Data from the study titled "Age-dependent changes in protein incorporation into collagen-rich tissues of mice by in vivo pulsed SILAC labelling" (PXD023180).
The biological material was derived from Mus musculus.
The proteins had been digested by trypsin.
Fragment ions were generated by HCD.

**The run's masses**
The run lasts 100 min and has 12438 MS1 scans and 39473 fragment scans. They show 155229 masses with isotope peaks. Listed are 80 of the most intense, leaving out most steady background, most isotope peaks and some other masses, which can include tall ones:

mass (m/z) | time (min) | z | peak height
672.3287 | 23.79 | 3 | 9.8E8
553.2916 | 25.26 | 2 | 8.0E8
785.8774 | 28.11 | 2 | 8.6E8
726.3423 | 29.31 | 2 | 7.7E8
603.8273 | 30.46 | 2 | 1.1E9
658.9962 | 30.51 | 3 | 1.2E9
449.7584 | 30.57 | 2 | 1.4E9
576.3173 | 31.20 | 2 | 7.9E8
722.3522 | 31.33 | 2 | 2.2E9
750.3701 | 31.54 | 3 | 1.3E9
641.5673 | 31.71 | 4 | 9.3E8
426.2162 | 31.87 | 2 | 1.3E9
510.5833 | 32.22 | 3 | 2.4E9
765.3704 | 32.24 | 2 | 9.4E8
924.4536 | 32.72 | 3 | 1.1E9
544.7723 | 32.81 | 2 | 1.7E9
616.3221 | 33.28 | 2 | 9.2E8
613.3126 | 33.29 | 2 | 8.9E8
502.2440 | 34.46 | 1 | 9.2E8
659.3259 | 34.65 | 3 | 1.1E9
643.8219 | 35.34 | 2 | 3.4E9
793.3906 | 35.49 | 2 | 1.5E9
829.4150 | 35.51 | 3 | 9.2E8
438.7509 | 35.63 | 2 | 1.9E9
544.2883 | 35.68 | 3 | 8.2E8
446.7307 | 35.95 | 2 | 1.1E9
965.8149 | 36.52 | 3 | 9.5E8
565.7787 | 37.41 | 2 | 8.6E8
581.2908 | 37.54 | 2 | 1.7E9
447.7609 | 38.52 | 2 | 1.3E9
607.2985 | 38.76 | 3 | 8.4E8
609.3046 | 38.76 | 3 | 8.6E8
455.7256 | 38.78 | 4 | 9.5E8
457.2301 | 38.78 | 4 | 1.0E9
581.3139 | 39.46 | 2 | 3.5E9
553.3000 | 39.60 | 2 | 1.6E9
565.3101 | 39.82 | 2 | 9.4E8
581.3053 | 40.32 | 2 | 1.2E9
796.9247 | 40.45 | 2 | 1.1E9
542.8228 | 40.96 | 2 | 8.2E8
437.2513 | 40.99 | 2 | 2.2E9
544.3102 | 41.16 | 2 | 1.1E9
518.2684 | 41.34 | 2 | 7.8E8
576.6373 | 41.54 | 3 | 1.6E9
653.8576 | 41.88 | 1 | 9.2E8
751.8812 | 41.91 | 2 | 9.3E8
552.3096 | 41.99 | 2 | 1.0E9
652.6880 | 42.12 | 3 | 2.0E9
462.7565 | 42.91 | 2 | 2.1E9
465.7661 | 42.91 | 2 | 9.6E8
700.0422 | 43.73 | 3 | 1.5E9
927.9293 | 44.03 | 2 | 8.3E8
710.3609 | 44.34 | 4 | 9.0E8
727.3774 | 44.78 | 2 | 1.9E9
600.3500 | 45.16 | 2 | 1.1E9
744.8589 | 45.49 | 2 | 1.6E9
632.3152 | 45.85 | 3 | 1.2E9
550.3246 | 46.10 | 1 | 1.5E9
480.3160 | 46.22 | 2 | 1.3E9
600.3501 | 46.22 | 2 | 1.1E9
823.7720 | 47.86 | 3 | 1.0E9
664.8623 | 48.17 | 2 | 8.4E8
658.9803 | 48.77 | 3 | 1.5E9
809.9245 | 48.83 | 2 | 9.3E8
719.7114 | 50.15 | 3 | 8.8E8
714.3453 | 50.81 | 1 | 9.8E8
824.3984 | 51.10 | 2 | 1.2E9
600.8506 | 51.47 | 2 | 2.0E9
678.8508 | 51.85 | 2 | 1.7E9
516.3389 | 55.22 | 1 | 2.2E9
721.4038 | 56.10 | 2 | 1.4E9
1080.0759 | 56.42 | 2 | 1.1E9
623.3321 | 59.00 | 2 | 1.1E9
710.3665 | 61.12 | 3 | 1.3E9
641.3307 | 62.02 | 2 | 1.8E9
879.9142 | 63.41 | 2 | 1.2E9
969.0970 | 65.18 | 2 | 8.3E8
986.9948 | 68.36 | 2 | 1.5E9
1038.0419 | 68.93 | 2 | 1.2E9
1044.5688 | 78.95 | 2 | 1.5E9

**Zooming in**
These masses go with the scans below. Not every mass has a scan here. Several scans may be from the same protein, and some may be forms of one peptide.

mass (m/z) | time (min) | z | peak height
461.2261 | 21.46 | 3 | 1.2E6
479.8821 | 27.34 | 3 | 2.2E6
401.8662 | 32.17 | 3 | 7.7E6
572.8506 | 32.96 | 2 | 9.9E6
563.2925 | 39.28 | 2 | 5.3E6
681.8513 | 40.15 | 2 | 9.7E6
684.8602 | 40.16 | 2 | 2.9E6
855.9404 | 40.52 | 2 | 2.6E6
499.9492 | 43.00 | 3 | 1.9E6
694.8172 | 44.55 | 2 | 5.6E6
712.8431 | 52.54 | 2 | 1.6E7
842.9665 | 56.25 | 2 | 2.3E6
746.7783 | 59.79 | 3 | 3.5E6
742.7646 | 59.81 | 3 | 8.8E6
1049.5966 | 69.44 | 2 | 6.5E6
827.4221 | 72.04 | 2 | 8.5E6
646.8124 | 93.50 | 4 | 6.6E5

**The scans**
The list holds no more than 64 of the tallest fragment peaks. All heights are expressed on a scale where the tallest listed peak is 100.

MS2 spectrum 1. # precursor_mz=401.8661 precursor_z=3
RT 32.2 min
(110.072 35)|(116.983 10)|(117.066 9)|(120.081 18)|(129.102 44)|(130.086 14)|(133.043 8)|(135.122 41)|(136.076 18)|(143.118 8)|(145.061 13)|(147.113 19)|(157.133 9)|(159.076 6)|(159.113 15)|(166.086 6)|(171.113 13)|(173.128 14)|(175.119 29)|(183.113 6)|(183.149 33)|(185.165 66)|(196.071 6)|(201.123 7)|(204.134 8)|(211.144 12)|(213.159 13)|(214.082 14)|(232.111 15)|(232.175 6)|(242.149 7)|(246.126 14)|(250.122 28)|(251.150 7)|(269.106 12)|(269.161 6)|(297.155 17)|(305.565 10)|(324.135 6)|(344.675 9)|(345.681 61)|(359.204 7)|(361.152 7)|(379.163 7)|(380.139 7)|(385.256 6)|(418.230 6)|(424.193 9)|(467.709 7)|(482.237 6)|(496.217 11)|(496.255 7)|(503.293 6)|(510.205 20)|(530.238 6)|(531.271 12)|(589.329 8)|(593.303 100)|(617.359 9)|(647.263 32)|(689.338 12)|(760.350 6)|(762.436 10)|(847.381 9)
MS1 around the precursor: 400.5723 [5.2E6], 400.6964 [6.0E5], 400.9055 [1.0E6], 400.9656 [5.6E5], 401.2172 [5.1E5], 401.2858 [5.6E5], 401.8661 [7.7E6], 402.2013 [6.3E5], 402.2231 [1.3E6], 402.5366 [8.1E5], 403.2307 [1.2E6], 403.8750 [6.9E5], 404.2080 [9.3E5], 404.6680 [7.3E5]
Top hit: VLGSSIHMECK
How sure: 99%
Ions assigned: 185.165 -> a2 | 129.102 -> y1-H2O | 110.072 -> imm H | 647.263 -> y5 | 250.122 -> y2 | 510.205 -> y4 | 147.113 -> y1 | 232.111 -> y2-H2O | 130.086 -> y1-NH3 | 213.159 -> b2 | 496.217 -> y9++ | 847.381 -> y7 | 424.193 -> y7++ | 379.163 -> y3 | 467.709 -> y8++ | 361.152 -> y3-H2O | 760.350 -> y6 | 324.135 -> y5++

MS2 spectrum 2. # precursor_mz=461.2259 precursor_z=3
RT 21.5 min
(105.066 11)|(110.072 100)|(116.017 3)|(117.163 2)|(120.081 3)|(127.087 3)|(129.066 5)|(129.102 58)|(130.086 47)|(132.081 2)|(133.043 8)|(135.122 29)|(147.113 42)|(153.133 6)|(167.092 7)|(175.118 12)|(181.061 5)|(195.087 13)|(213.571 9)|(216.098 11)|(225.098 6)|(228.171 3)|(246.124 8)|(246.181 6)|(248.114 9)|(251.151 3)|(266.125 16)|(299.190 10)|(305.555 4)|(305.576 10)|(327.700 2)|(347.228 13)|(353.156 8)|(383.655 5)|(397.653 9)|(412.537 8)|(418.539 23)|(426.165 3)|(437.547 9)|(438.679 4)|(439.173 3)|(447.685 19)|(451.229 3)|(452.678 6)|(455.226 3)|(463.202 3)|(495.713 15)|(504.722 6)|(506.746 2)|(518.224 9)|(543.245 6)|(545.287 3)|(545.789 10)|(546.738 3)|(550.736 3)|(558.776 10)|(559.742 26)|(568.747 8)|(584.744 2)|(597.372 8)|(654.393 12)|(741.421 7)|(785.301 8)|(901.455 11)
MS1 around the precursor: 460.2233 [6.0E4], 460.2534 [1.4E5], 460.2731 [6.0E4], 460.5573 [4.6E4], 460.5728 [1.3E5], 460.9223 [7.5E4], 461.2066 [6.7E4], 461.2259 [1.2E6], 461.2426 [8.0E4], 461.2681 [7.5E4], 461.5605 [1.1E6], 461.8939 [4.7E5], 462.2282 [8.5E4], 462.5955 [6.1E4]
Top hit: AGHSQC[+57.0215]SGHLTVK
How sure: 99%
Ions assigned: 110.072 -> imm H | 129.102 -> y1-H2O | 130.086 -> y1-NH3 | 147.113 -> y1 | 559.742 -> b11-H2O++ | 418.539 -> y11+++ | 266.125 -> b3 | 347.228 -> y3 | 195.087 -> internal GH | 654.393 -> y6 | 216.098 -> internal SQ | 901.455 -> y8 | 299.190 -> y5++ | 558.776 -> y10++ | 518.224 -> b10++ | 437.547 -> y12+++ | 248.114 -> b3-H2O | 353.156 -> b4 | 133.043 -> imm C(cam) | 568.747 -> b11++ | 785.301 -> b8 | 597.372 -> y5 | 741.421 -> y7 | 167.092 -> internal GH-CO | 452.678 -> b9-H2O++ | 225.098 -> internal HS | 246.181 -> y2 | 129.066 -> b2 | 251.151 -> internal HL | 455.226 -> p-H2O+++ | 463.202 -> b5-H2O | 228.171 -> y2-H2O | 451.229 -> y8++ | 327.700 -> y6++ | 506.746 -> y9-NH3++

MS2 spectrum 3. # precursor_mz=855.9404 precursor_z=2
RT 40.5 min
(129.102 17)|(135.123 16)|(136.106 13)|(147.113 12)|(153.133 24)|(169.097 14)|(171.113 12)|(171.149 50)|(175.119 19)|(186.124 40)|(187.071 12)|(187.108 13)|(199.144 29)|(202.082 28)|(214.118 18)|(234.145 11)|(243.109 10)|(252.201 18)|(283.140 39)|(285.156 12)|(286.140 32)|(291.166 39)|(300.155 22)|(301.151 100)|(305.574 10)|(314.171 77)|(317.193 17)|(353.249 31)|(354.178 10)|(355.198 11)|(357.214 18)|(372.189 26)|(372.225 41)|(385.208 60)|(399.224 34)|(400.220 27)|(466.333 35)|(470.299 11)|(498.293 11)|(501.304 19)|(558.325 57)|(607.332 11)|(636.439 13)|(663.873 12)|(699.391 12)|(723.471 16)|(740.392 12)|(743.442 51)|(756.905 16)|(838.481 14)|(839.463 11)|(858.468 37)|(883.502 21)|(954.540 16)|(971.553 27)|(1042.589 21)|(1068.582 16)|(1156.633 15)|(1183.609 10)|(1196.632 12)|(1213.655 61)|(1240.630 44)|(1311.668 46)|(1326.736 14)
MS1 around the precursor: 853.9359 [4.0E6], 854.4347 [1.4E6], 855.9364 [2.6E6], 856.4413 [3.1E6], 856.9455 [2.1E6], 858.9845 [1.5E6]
Top hit: VSNVAGDNAC[+57.0215]SGILTVK[+6.0201]
How sure: 99%
Ions assigned: 301.151 -> b3 | 1311.668 -> y13 | 1240.630 -> y12 | 372.225 -> a4 | 283.140 -> b3-H2O | 466.333 -> y4 | 353.249 -> y3 | 400.220 -> b4 | 372.189 -> internal SNVA | 153.133 -> y1 | 883.502 -> y8 | 252.201 -> y2 | 723.471 -> y7 | 954.540 -> y9 | 1068.582 -> y10 | 135.123 -> y1-H2O | 169.097 -> b2-H2O | 636.439 -> y6 | 187.108 -> b2 | 136.106 -> y1-NH3 | 285.156 -> internal NVA | 1183.609 -> y11

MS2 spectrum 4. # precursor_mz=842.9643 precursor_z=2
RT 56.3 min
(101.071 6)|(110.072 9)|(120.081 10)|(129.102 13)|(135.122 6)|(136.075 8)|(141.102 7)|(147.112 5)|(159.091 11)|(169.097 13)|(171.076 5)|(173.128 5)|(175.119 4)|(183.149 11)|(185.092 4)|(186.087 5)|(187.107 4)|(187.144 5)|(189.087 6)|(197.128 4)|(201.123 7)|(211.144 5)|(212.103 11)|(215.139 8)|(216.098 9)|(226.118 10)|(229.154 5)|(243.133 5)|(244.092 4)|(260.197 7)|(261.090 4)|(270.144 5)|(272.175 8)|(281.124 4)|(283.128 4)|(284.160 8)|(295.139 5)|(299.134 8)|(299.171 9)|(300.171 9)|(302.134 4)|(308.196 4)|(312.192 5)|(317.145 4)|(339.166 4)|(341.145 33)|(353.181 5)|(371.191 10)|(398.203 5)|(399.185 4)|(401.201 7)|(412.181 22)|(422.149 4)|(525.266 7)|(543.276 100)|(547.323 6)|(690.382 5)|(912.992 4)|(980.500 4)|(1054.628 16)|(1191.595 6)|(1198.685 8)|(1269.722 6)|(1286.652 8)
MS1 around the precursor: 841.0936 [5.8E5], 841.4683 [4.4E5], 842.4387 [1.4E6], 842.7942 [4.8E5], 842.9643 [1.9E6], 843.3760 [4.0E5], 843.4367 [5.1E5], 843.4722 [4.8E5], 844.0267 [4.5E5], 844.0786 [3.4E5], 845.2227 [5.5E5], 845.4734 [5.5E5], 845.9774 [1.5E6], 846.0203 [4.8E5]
Top hit: QSTVAGSPPISITWLK
How sure: 99%
Ions assigned: 1054.628 -> y9 | 129.102 -> y1-H2O | 159.091 -> imm W | 216.098 -> b2 | 299.134 -> b3-H2O | 1198.685 -> y11 | 260.197 -> y2 | 1269.722 -> y12 | 101.071 -> a1 | 547.323 -> y4 | 147.112 -> y1 | 398.203 -> b4-H2O | 399.185 -> b4-NH3 | 317.145 -> b3

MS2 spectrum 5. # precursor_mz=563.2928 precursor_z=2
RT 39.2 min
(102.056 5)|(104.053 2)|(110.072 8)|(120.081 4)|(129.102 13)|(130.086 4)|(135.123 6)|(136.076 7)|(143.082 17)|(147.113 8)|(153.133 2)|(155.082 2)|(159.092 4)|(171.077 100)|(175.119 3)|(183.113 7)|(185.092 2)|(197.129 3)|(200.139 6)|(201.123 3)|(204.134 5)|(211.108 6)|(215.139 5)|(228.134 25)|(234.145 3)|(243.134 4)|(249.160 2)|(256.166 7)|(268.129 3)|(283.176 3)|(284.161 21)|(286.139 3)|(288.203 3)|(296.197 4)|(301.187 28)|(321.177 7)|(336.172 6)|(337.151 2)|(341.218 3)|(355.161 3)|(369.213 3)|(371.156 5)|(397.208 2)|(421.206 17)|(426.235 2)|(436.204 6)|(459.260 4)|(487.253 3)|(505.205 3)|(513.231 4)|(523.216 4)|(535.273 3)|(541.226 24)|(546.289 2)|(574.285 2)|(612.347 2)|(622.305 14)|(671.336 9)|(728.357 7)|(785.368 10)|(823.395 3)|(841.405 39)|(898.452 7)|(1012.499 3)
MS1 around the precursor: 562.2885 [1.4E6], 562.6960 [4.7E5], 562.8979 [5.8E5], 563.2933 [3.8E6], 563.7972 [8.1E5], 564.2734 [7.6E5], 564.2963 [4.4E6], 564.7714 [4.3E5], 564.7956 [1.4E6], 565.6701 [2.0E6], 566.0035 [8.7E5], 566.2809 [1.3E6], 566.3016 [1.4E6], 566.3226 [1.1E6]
Top hit: LNLYSVDSSK
How sure: 99%
Ions assigned: 228.134 -> b2 | 622.305 -> y6 | 129.102 -> y1-H2O | 785.368 -> y7 | 147.113 -> y1 | 898.452 -> y8 | 321.177 -> y3 | 136.076 -> imm Y | 211.108 -> b2-NH3 | 200.139 -> a2 | 436.204 -> y4 | 130.086 -> y1-NH3 | 1012.499 -> y9 | 535.273 -> y5 | 234.145 -> y2 | 487.253 -> b4-NH3 | 341.218 -> b3 | 574.285 -> b5-NH3

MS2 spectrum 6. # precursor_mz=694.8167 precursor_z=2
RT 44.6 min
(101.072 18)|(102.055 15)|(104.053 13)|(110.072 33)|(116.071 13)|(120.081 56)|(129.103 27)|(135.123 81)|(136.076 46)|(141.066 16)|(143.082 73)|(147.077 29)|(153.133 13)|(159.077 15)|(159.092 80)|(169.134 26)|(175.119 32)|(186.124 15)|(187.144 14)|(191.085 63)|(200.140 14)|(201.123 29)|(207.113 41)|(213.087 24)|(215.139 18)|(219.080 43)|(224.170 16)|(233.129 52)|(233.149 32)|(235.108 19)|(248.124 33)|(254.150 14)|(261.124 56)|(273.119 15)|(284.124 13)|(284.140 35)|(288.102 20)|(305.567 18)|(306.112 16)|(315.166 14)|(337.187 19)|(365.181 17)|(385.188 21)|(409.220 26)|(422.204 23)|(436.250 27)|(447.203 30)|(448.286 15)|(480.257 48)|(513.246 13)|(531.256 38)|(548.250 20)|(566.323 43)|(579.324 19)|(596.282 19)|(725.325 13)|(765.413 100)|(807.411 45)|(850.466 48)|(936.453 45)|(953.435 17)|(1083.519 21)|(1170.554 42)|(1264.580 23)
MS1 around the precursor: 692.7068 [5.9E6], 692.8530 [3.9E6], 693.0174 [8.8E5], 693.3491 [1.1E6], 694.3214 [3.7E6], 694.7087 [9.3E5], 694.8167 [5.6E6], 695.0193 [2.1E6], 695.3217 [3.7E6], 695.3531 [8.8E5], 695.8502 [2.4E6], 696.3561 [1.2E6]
Top hit: SMSFENNVASFR
How sure: 99%
Ions assigned: 191.085 -> a2 | 120.081 -> imm F | 480.257 -> y4 | 936.453 -> y8 | 807.411 -> y7 | 219.080 -> b2 | 1170.554 -> y10 | 175.119 -> y1 | 409.220 -> y3 | 1083.519 -> y9 | 288.102 -> b3-H2O | 579.324 -> y5 | 306.112 -> b3 | 102.055 -> imm E | 104.053 -> imm M

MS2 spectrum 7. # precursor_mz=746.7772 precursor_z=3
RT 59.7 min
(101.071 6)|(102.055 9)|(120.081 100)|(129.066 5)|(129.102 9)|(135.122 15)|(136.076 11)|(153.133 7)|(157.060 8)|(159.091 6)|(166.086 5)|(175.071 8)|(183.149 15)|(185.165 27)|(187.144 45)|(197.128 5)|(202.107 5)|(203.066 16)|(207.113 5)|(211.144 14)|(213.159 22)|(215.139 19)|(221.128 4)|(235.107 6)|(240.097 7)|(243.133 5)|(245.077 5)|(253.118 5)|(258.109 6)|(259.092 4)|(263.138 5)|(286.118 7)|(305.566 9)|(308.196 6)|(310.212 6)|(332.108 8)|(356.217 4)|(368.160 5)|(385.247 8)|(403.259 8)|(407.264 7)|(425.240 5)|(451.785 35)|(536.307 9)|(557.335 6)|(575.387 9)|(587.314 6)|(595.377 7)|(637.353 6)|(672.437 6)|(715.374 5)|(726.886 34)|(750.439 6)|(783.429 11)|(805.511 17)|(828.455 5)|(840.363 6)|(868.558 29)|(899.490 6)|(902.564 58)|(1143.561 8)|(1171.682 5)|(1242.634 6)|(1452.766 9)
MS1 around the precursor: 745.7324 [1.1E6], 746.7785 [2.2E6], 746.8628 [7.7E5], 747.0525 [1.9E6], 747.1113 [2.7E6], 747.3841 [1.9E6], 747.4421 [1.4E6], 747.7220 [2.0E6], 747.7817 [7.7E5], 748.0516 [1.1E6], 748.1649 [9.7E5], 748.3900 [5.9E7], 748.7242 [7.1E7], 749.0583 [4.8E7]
Top hit: VIVK[+6.0201]EPPVFSSFPPIVETLK[+6.0201]
How sure: 90%
Ions assigned: 120.081 -> imm F | 902.564 -> y8 | 187.144 -> internal TL-CO | 451.785 -> y8++ | 868.558 -> b8 | 185.165 -> a2 | 213.159 -> b2 | 215.139 -> internal TL | 805.511 -> y7 | 183.149 -> internal PI-CO | 135.122 -> y1-H2O | 211.144 -> internal PI | 102.055 -> imm E | 575.387 -> b5 | 536.307 -> internal PPIVE | 175.071 -> internal SS | 403.259 -> y7++ | 385.247 -> b7++ | 157.060 -> internal SS-H2O | 153.133 -> y1 | 595.377 -> y5 | 407.264 -> internal PPIV | 310.212 -> internal PIV | 637.353 -> internal PPIVET | 308.196 -> internal PPI | 235.107 -> internal FS | 672.437 -> b6 | 197.128 -> internal PV | 1171.682 -> b11-H2O | 207.113 -> internal FS-CO

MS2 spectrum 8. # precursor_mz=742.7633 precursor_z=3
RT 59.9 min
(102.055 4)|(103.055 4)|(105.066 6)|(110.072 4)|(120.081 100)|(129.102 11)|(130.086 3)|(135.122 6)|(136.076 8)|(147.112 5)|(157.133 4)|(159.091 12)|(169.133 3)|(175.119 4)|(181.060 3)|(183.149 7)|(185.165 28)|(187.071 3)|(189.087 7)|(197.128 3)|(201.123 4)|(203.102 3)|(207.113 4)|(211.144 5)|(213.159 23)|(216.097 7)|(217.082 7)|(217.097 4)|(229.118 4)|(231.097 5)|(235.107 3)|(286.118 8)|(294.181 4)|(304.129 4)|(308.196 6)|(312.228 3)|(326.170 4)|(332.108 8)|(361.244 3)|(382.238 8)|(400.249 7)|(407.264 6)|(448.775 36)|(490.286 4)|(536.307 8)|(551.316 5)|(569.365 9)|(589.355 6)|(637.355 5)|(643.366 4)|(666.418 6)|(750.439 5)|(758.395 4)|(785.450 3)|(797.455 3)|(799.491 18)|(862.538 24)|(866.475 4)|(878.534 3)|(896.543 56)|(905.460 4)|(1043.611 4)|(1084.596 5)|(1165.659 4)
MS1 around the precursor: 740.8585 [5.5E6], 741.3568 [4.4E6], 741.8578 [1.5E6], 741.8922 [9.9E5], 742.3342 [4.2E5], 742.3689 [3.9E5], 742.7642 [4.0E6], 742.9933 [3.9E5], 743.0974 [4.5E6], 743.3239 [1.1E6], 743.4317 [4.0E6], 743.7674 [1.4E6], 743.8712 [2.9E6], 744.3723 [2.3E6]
Top hit: VIVKEPPVFSSFPPIVETLK
How sure: 99%
Ions assigned: 120.081 -> imm F | 896.543 -> y8 | 448.775 -> y8++ | 185.165 -> a2 | 862.538 -> b8 | 213.159 -> b2 | 799.491 -> y7 | 129.102 -> y1-H2O | 569.365 -> b5 | 536.307 -> internal PPIVE | 382.238 -> b7++ | 183.149 -> internal PI-CO | 400.249 -> y7++ | 407.264 -> internal PPIV | 589.355 -> y5 | 308.196 -> internal PPI | 666.418 -> b6 | 147.112 -> y1 | 211.144 -> internal PI | 231.097 -> internal ET | 637.355 -> internal PPIVET | 207.113 -> internal FS-CO | 102.055 -> imm E | 490.286 -> y4 | 217.097 -> internal FS-H2O | 201.123 -> internal VE-CO | 1165.659 -> b11-H2O | 229.118 -> internal VE | 294.181 -> internal PPV | 1043.611 -> y9 | 203.102 -> internal ET-CO | 130.086 -> y1-NH3 | 361.244 -> y3 | 878.534 -> y8-H2O | 312.228 -> b3 | 235.107 -> internal FS | 169.133 -> internal PV-CO | 197.128 -> internal PV

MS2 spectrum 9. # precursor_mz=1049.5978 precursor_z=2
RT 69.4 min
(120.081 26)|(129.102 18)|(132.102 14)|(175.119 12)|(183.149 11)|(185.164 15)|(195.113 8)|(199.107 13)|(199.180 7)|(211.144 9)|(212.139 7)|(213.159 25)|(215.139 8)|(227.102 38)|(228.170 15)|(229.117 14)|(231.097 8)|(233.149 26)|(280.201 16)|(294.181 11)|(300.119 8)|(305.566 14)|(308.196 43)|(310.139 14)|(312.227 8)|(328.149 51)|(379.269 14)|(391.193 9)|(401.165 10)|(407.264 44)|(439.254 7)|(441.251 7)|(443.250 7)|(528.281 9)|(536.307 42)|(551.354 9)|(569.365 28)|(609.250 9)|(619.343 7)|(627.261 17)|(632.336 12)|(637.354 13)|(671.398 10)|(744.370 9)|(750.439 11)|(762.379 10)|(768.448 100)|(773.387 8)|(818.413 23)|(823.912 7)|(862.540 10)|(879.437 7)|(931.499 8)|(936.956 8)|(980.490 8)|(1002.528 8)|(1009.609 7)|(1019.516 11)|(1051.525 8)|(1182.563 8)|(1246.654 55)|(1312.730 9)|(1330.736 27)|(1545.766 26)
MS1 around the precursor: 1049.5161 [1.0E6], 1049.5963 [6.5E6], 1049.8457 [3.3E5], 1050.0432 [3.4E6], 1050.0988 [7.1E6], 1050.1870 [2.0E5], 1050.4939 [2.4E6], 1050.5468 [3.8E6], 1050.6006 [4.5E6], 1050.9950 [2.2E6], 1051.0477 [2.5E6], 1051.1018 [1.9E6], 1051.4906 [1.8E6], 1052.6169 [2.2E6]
Compared with scan 8, the neutral mass is about 128.09 Da lighter. The peaks in common include that scan's b2, b3, b5 and b8. Shifted by that mass: that scan's y3 to 233.149 (y2 here), y7 to 671.398 (y6 here), y8 to 768.448 (y7 here).
Top hit: VIVKEPPVFSSFPPIVETL
How sure: 99%
Ions assigned: 768.448 -> y7 | 407.264 -> internal PPIV | 308.196 -> internal PPI | 536.307 -> internal PPIVE | 569.365 -> b5 | 1330.736 -> b12 | 233.149 -> y2 | 120.081 -> imm F | 213.159 -> b2 | 185.164 -> a2 | 132.102 -> y1 | 637.354 -> internal PPIVET | 294.181 -> internal PPV | 750.439 -> y7-H2O | 862.540 -> b8 | 671.398 -> y6 | 551.354 -> b5-H2O | 528.281 -> internal PPVFS | 1312.730 -> b12-H2O | 215.139 -> y2-H2O | 312.227 -> b3 | 441.251 -> internal PPVF | 1009.609 -> b9 | 443.250 -> y4-H2O | 439.254 -> internal PIVE

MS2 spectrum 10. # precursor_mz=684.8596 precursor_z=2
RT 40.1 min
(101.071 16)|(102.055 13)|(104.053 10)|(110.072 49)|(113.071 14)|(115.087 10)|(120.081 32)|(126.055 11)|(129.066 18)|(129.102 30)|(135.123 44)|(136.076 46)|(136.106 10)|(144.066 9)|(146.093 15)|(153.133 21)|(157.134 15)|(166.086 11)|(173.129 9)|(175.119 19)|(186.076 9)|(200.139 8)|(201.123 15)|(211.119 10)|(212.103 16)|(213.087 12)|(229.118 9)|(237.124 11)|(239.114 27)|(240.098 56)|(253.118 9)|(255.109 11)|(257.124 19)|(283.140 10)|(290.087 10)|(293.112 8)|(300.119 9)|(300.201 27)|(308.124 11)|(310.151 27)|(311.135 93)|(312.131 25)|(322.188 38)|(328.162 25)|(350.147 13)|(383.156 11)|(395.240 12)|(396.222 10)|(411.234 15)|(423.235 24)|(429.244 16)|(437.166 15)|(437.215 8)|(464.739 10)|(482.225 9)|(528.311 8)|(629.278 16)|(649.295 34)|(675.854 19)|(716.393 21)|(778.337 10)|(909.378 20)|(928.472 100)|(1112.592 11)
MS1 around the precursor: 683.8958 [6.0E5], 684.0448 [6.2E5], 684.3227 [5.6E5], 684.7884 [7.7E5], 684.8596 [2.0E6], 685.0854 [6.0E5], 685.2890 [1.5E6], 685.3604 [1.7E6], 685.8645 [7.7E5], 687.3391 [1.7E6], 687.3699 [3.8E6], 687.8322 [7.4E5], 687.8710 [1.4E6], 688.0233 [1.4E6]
Top hit: QQAIPDSTVEFK[+6.0201]
How sure: 99%
Ions assigned: 928.472 -> y8 | 311.135 -> b3-NH3 | 240.098 -> b2-NH3 | 135.123 -> y1-H2O | 120.081 -> imm F | 310.151 -> b3-H2O | 300.201 -> y2 | 239.114 -> b2-H2O | 328.162 -> b3 | 423.235 -> b4-H2O | 153.133 -> y1 | 716.393 -> y6 | 675.854 -> p-H2O++ | 257.124 -> b2 | 629.278 -> internal PDSTVE | 101.071 -> a1 | 429.244 -> y3 | 201.123 -> internal TV | 411.234 -> y3-H2O | 102.055 -> imm E | 213.087 -> internal PD | 1112.592 -> y10 | 464.739 -> y8++ | 136.106 -> y1-NH3 | 229.118 -> internal VE | 173.129 -> internal TV-CO | 300.119 -> internal PDS | 528.311 -> y4

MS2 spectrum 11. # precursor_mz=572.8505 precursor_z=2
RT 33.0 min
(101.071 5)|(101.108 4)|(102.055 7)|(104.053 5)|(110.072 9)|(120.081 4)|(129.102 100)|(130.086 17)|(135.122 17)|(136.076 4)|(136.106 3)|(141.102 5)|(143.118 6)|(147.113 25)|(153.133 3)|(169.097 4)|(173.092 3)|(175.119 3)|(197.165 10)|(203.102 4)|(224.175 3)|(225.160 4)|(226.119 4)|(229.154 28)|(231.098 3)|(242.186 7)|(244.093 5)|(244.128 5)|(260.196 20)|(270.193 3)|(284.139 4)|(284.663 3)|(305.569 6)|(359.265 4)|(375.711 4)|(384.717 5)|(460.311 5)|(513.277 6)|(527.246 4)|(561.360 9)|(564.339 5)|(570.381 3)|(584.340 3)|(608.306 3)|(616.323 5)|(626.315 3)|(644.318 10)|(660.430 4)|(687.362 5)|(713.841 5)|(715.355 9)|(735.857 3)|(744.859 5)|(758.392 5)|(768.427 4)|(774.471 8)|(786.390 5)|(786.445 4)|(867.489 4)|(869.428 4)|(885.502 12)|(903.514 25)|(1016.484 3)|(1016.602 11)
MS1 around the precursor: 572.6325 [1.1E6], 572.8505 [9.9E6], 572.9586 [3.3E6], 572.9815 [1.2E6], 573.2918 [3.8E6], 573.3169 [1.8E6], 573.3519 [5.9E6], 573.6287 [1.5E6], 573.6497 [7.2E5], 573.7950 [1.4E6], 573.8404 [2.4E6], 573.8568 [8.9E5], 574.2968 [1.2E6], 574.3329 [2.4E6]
Top hit: KIENVTTVLK
How sure: 99%
Ions assigned: 129.102 -> y1-H2O | 903.514 -> y8 | 147.113 -> y1 | 260.196 -> y2 | 130.086 -> y1-NH3 | 885.502 -> b8 | 1016.602 -> y9 | 561.360 -> y5 | 774.471 -> y7 | 102.055 -> imm E | 242.186 -> b2 | 564.339 -> p-NH3++ | 384.717 -> b7-H2O++ | 460.311 -> y4 | 101.108 -> a1 | 768.427 -> b7-H2O | 359.265 -> y3 | 225.160 -> b2-NH3 | 867.489 -> b8-H2O | 660.430 -> y6 | 224.175 -> b2-H2O | 584.340 -> b5

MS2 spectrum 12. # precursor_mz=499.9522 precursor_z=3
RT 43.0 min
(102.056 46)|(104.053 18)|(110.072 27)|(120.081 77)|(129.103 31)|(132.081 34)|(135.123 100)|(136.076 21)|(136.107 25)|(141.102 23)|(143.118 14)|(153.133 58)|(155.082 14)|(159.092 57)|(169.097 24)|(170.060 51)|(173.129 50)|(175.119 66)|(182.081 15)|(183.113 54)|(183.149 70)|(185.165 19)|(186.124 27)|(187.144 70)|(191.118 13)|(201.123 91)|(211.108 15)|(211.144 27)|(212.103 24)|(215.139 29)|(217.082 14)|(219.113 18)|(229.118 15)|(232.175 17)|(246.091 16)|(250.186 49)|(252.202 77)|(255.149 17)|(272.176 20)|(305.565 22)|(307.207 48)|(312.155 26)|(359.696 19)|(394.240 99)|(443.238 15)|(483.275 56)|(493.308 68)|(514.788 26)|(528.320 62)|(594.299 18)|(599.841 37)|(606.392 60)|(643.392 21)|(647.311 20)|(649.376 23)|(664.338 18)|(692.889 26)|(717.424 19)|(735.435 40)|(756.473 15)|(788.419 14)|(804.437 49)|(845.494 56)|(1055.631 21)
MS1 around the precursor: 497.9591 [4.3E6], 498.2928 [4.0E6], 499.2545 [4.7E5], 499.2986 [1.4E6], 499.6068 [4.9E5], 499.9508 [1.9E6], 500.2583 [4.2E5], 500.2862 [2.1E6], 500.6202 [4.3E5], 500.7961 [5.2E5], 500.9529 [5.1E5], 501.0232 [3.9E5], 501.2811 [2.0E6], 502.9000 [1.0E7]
Top hit: WLK[+6.0201]DDVELVSGPK[+6.0201]
How sure: 99%
Ions assigned: 135.123 -> y1-H2O | 394.240 -> y4 | 493.308 -> y5 | 606.392 -> y6 | 153.133 -> y1 | 159.092 -> imm W | 250.186 -> y2 | 307.207 -> y3 | 102.056 -> imm E | 735.435 -> y7 | 599.841 -> y11++ | 136.107 -> y1-NH3 | 272.176 -> a2 | 647.311 -> b5-NH3 | 717.424 -> y7-H2O | 664.338 -> b5 | 232.175 -> y2-H2O

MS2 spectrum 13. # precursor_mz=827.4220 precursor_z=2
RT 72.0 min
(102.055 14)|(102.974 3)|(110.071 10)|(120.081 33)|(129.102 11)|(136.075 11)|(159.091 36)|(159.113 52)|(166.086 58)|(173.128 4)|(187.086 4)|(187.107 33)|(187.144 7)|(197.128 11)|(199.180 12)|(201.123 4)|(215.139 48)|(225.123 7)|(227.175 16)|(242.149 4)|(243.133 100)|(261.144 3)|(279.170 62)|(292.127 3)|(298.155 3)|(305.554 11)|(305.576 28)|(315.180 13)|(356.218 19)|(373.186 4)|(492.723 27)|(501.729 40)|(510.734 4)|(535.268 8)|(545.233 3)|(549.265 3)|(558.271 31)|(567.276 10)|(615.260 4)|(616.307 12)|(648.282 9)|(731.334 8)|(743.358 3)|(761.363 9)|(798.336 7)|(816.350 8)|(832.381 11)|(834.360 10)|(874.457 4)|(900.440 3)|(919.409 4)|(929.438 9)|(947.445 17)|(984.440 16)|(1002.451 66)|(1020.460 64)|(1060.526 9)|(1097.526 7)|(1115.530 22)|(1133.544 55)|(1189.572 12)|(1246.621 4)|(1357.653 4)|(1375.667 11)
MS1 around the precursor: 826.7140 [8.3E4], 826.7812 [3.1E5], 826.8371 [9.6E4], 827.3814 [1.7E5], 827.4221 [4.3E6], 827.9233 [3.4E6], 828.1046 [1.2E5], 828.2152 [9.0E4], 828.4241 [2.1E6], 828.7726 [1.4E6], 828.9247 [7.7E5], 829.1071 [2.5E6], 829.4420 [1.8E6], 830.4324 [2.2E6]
Top hit: SVWKDDTSTILELF
How sure: 99%
Ions assigned: 243.133 -> internal LE | 1002.451 -> b9-H2O | 1020.460 -> b9 | 279.170 -> y2 | 166.086 -> y1 | 1133.544 -> b10 | 159.113 -> a2 | 215.139 -> internal TI | 501.729 -> b9-H2O++ | 159.091 -> imm W | 187.107 -> b2 | 120.081 -> imm F | 558.271 -> b10-H2O++ | 1115.530 -> b10-H2O | 356.218 -> internal ILE | 227.175 -> internal IL | 102.055 -> imm E | 315.180 -> internal WK | 616.307 -> b5 | 199.180 -> internal IL-CO | 832.381 -> b7 | 1375.667 -> b12 | 197.128 -> internal TI-H2O | 567.276 -> b10++ | 731.334 -> b6 | 187.144 -> internal TI-CO | 225.123 -> internal LE-H2O | 373.186 -> b3 | 510.734 -> b9++ | 919.409 -> b8 | 1357.653 -> b12-H2O | 1246.621 -> b11 | 545.233 -> internal WKDD

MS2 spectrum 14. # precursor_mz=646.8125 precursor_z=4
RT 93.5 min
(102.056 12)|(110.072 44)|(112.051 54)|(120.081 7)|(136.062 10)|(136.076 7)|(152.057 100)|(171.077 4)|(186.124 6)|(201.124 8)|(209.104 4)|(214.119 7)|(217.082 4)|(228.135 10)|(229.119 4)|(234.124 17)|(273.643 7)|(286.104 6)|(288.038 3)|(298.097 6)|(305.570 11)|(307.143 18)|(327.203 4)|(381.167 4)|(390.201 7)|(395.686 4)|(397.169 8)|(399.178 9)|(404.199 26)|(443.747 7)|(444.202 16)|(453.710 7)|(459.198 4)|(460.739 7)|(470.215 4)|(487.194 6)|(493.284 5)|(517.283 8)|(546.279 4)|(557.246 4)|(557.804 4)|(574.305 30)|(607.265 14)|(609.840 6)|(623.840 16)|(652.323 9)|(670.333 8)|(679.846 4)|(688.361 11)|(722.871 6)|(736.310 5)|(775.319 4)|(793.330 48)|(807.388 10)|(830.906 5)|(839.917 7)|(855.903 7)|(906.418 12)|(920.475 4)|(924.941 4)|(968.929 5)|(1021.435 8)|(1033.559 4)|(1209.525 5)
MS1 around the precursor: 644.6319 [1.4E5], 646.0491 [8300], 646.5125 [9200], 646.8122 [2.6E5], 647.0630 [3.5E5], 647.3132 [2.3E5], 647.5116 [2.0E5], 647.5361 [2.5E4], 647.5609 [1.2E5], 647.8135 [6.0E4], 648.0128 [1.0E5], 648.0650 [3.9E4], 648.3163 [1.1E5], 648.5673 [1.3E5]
Top hit: NFHASIHILNVESTDIGEYHC[+57.0215]K
How sure: 99%
Ions assigned: 793.330 -> y6 | 110.072 -> imm H | 574.305 -> b10++ | 404.199 -> b7++ | 307.143 -> y2 | 234.124 -> a2 | 444.202 -> y3 | 623.840 -> b11++ | 607.265 -> y4 | 102.056 -> imm E | 906.418 -> y7 | 688.361 -> b12++ | 807.388 -> b7 | 228.135 -> internal LN | 399.178 -> b3 | 652.323 -> b6-H2O | 201.124 -> internal SI | 517.283 -> b9++ | 397.169 -> y6++ | 670.333 -> b6 | 1021.435 -> y8 | 136.076 -> imm Y | 120.081 -> imm F | 839.917 -> b15++ | 453.710 -> y7++ | 460.739 -> b8++ | 214.119 -> internal NV | 186.124 -> internal NV-CO | 298.097 -> internal HC[+57.0215] | 487.194 -> internal GEYH | 722.871 -> b13-H2O++ | 736.310 -> y5 | 830.906 -> b15-H2O++ | 1209.525 -> y10 | 229.119 -> internal VE | 920.475 -> b8 | 381.167 -> b3-H2O | 395.686 -> b7-NH3++ | 1033.559 -> b9 | 775.319 -> y6-H2O | 470.215 -> b4 | 209.104 -> internal HA | 217.082 -> internal ES | 557.246 -> b5 | 327.203 -> internal LNV | 679.846 -> b12-NH3++

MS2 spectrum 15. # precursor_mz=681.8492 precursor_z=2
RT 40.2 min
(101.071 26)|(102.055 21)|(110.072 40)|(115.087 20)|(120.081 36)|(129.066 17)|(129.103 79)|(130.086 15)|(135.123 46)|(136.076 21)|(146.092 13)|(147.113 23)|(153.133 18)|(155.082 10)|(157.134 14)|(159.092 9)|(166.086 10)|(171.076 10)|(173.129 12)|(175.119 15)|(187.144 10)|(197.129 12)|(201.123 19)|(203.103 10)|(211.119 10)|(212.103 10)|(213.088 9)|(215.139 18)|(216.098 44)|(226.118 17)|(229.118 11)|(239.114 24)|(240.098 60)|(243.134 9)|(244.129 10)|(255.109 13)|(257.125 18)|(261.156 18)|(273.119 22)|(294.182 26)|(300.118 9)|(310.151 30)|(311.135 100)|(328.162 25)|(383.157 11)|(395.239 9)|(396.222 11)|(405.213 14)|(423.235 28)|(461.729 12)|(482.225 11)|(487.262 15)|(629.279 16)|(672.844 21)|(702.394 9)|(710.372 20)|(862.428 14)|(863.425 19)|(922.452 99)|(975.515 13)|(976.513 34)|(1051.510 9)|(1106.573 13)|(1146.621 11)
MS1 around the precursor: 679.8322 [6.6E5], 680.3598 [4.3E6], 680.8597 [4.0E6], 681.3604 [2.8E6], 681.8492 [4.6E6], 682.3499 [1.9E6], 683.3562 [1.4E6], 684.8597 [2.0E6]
Relative to scan 10, this peptide measures about 6.02 Da lighter. Recurring here: that scan's b2 and b3. Shifted by that mass, divided by the ion's charge: scan 10's y1 to 147.113, y2 to 294.182, y6 to 710.372, y8 to 922.452, y8++ to 461.729.
Top hit: QQAIPDSTVEFK
How sure: 99%
Ions assigned: 311.135 -> b3-NH3 | 922.452 -> y8 | 129.103 -> y1-H2O | 240.098 -> b2-NH3 | 120.081 -> imm F | 310.151 -> b3-H2O | 423.235 -> b4-H2O | 294.182 -> y2 | 101.071 -> a1 | 328.162 -> b3 | 239.114 -> b2-H2O | 147.113 -> y1 | 102.055 -> imm E | 672.844 -> p-H2O++ | 710.372 -> y6 | 201.123 -> internal TV | 257.125 -> b2 | 629.279 -> internal PDSTVE | 130.086 -> y1-NH3 | 405.213 -> y3-H2O | 1106.573 -> y10 | 173.129 -> internal TV-CO | 461.729 -> y8++ | 229.118 -> internal VE | 213.088 -> internal PD | 300.118 -> internal PDS | 1051.510 -> b10-H2O

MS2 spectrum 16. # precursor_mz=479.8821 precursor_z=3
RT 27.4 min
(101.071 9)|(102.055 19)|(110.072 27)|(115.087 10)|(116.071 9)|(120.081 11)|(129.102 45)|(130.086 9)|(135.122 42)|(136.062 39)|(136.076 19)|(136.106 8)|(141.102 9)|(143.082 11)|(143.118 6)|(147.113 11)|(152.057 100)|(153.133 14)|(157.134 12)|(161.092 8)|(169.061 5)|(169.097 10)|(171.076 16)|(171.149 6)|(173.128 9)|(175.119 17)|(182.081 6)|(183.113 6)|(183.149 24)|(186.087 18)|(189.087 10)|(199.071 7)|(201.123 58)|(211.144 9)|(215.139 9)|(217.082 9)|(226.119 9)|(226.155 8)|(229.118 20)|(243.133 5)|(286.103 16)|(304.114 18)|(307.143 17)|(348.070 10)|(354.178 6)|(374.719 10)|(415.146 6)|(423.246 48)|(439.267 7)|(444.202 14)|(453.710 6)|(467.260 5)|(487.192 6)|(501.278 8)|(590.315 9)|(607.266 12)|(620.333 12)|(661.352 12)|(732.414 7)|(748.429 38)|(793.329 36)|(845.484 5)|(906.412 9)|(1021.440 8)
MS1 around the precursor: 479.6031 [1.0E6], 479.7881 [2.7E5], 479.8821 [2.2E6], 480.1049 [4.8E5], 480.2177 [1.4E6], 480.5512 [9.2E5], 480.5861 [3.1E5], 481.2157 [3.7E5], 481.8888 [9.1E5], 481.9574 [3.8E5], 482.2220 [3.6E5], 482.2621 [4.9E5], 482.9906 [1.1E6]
Against scan 14, the neutral mass is about 1146.60 Da lighter. Recurring here: that scan's y2, y3, y4, y6, y7, y7++ and y8.
Top hit: VESTDIGEYHC[+57.0215]K
How sure: 99%
Ions assigned: 201.123 -> a2 | 129.102 -> y1-H2O | 793.329 -> y6 | 110.072 -> imm H | 229.118 -> b2 | 136.076 -> imm Y | 102.055 -> imm E | 304.114 -> internal STD | 307.143 -> y2 | 286.103 -> internal STD-H2O | 444.202 -> y3 | 607.266 -> y4 | 147.113 -> y1 | 906.412 -> y7 | 130.086 -> y1-NH3 | 1021.440 -> y8 | 487.192 -> internal GEYH | 453.710 -> y7++

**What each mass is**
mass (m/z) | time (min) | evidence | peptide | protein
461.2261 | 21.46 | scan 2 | AGHSQC[+57.0215]SGHLTVK | Ttn
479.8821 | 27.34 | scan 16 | VESTDIGEYHC[+57.0215]K | Ttn
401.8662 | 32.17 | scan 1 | VLGSSIHMECK | Ttn
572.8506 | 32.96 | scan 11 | KIENVTTVLK | Ttn
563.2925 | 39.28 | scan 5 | LNLYSVDSSK | Ttn
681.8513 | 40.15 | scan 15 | QQAIPDSTVEFK | Ttn
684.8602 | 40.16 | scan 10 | QQAIPDSTVEFK[+6.0201] | Ttn
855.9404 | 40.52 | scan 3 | VSNVAGDNAC[+57.0215]SGILTVK[+6.0201] | Ttn
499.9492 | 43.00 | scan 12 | WLK[+6.0201]DDVELVSGPK[+6.0201] | Ttn
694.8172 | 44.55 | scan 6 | SMSFENNVASFR | Ttn
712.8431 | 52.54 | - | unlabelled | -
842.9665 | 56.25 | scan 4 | QSTVAGSPPISITWLK | Ttn
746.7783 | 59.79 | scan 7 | VIVK[+6.0201]EPPVFSSFPPIVETLK[+6.0201] | Ttn
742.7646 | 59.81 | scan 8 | VIVKEPPVFSSFPPIVETLK | Ttn
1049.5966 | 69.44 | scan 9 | VIVKEPPVFSSFPPIVETL | Ttn
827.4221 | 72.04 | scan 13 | SVWKDDTSTILELF | Ttn
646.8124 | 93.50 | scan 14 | NFHASIHILNVESTDIGEYHC[+57.0215]K | Ttn

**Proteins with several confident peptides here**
- Scans 1, 2, 3, 4, 5, 6, 7, 8, 9, 10, 11, 12, 13, 14, 15 and 16: 14 peptides of Titin (Ttn, A2ASS6). These scans cover residues 5641-5653, 5703-5716, 5941-5950, 5956-5971, 6076-6087, 6137-6147, 6199-6215, 6227-6238, 6251-6263, 6275-6284, 6399-6418 and 6457-6478 of its 35213 residues.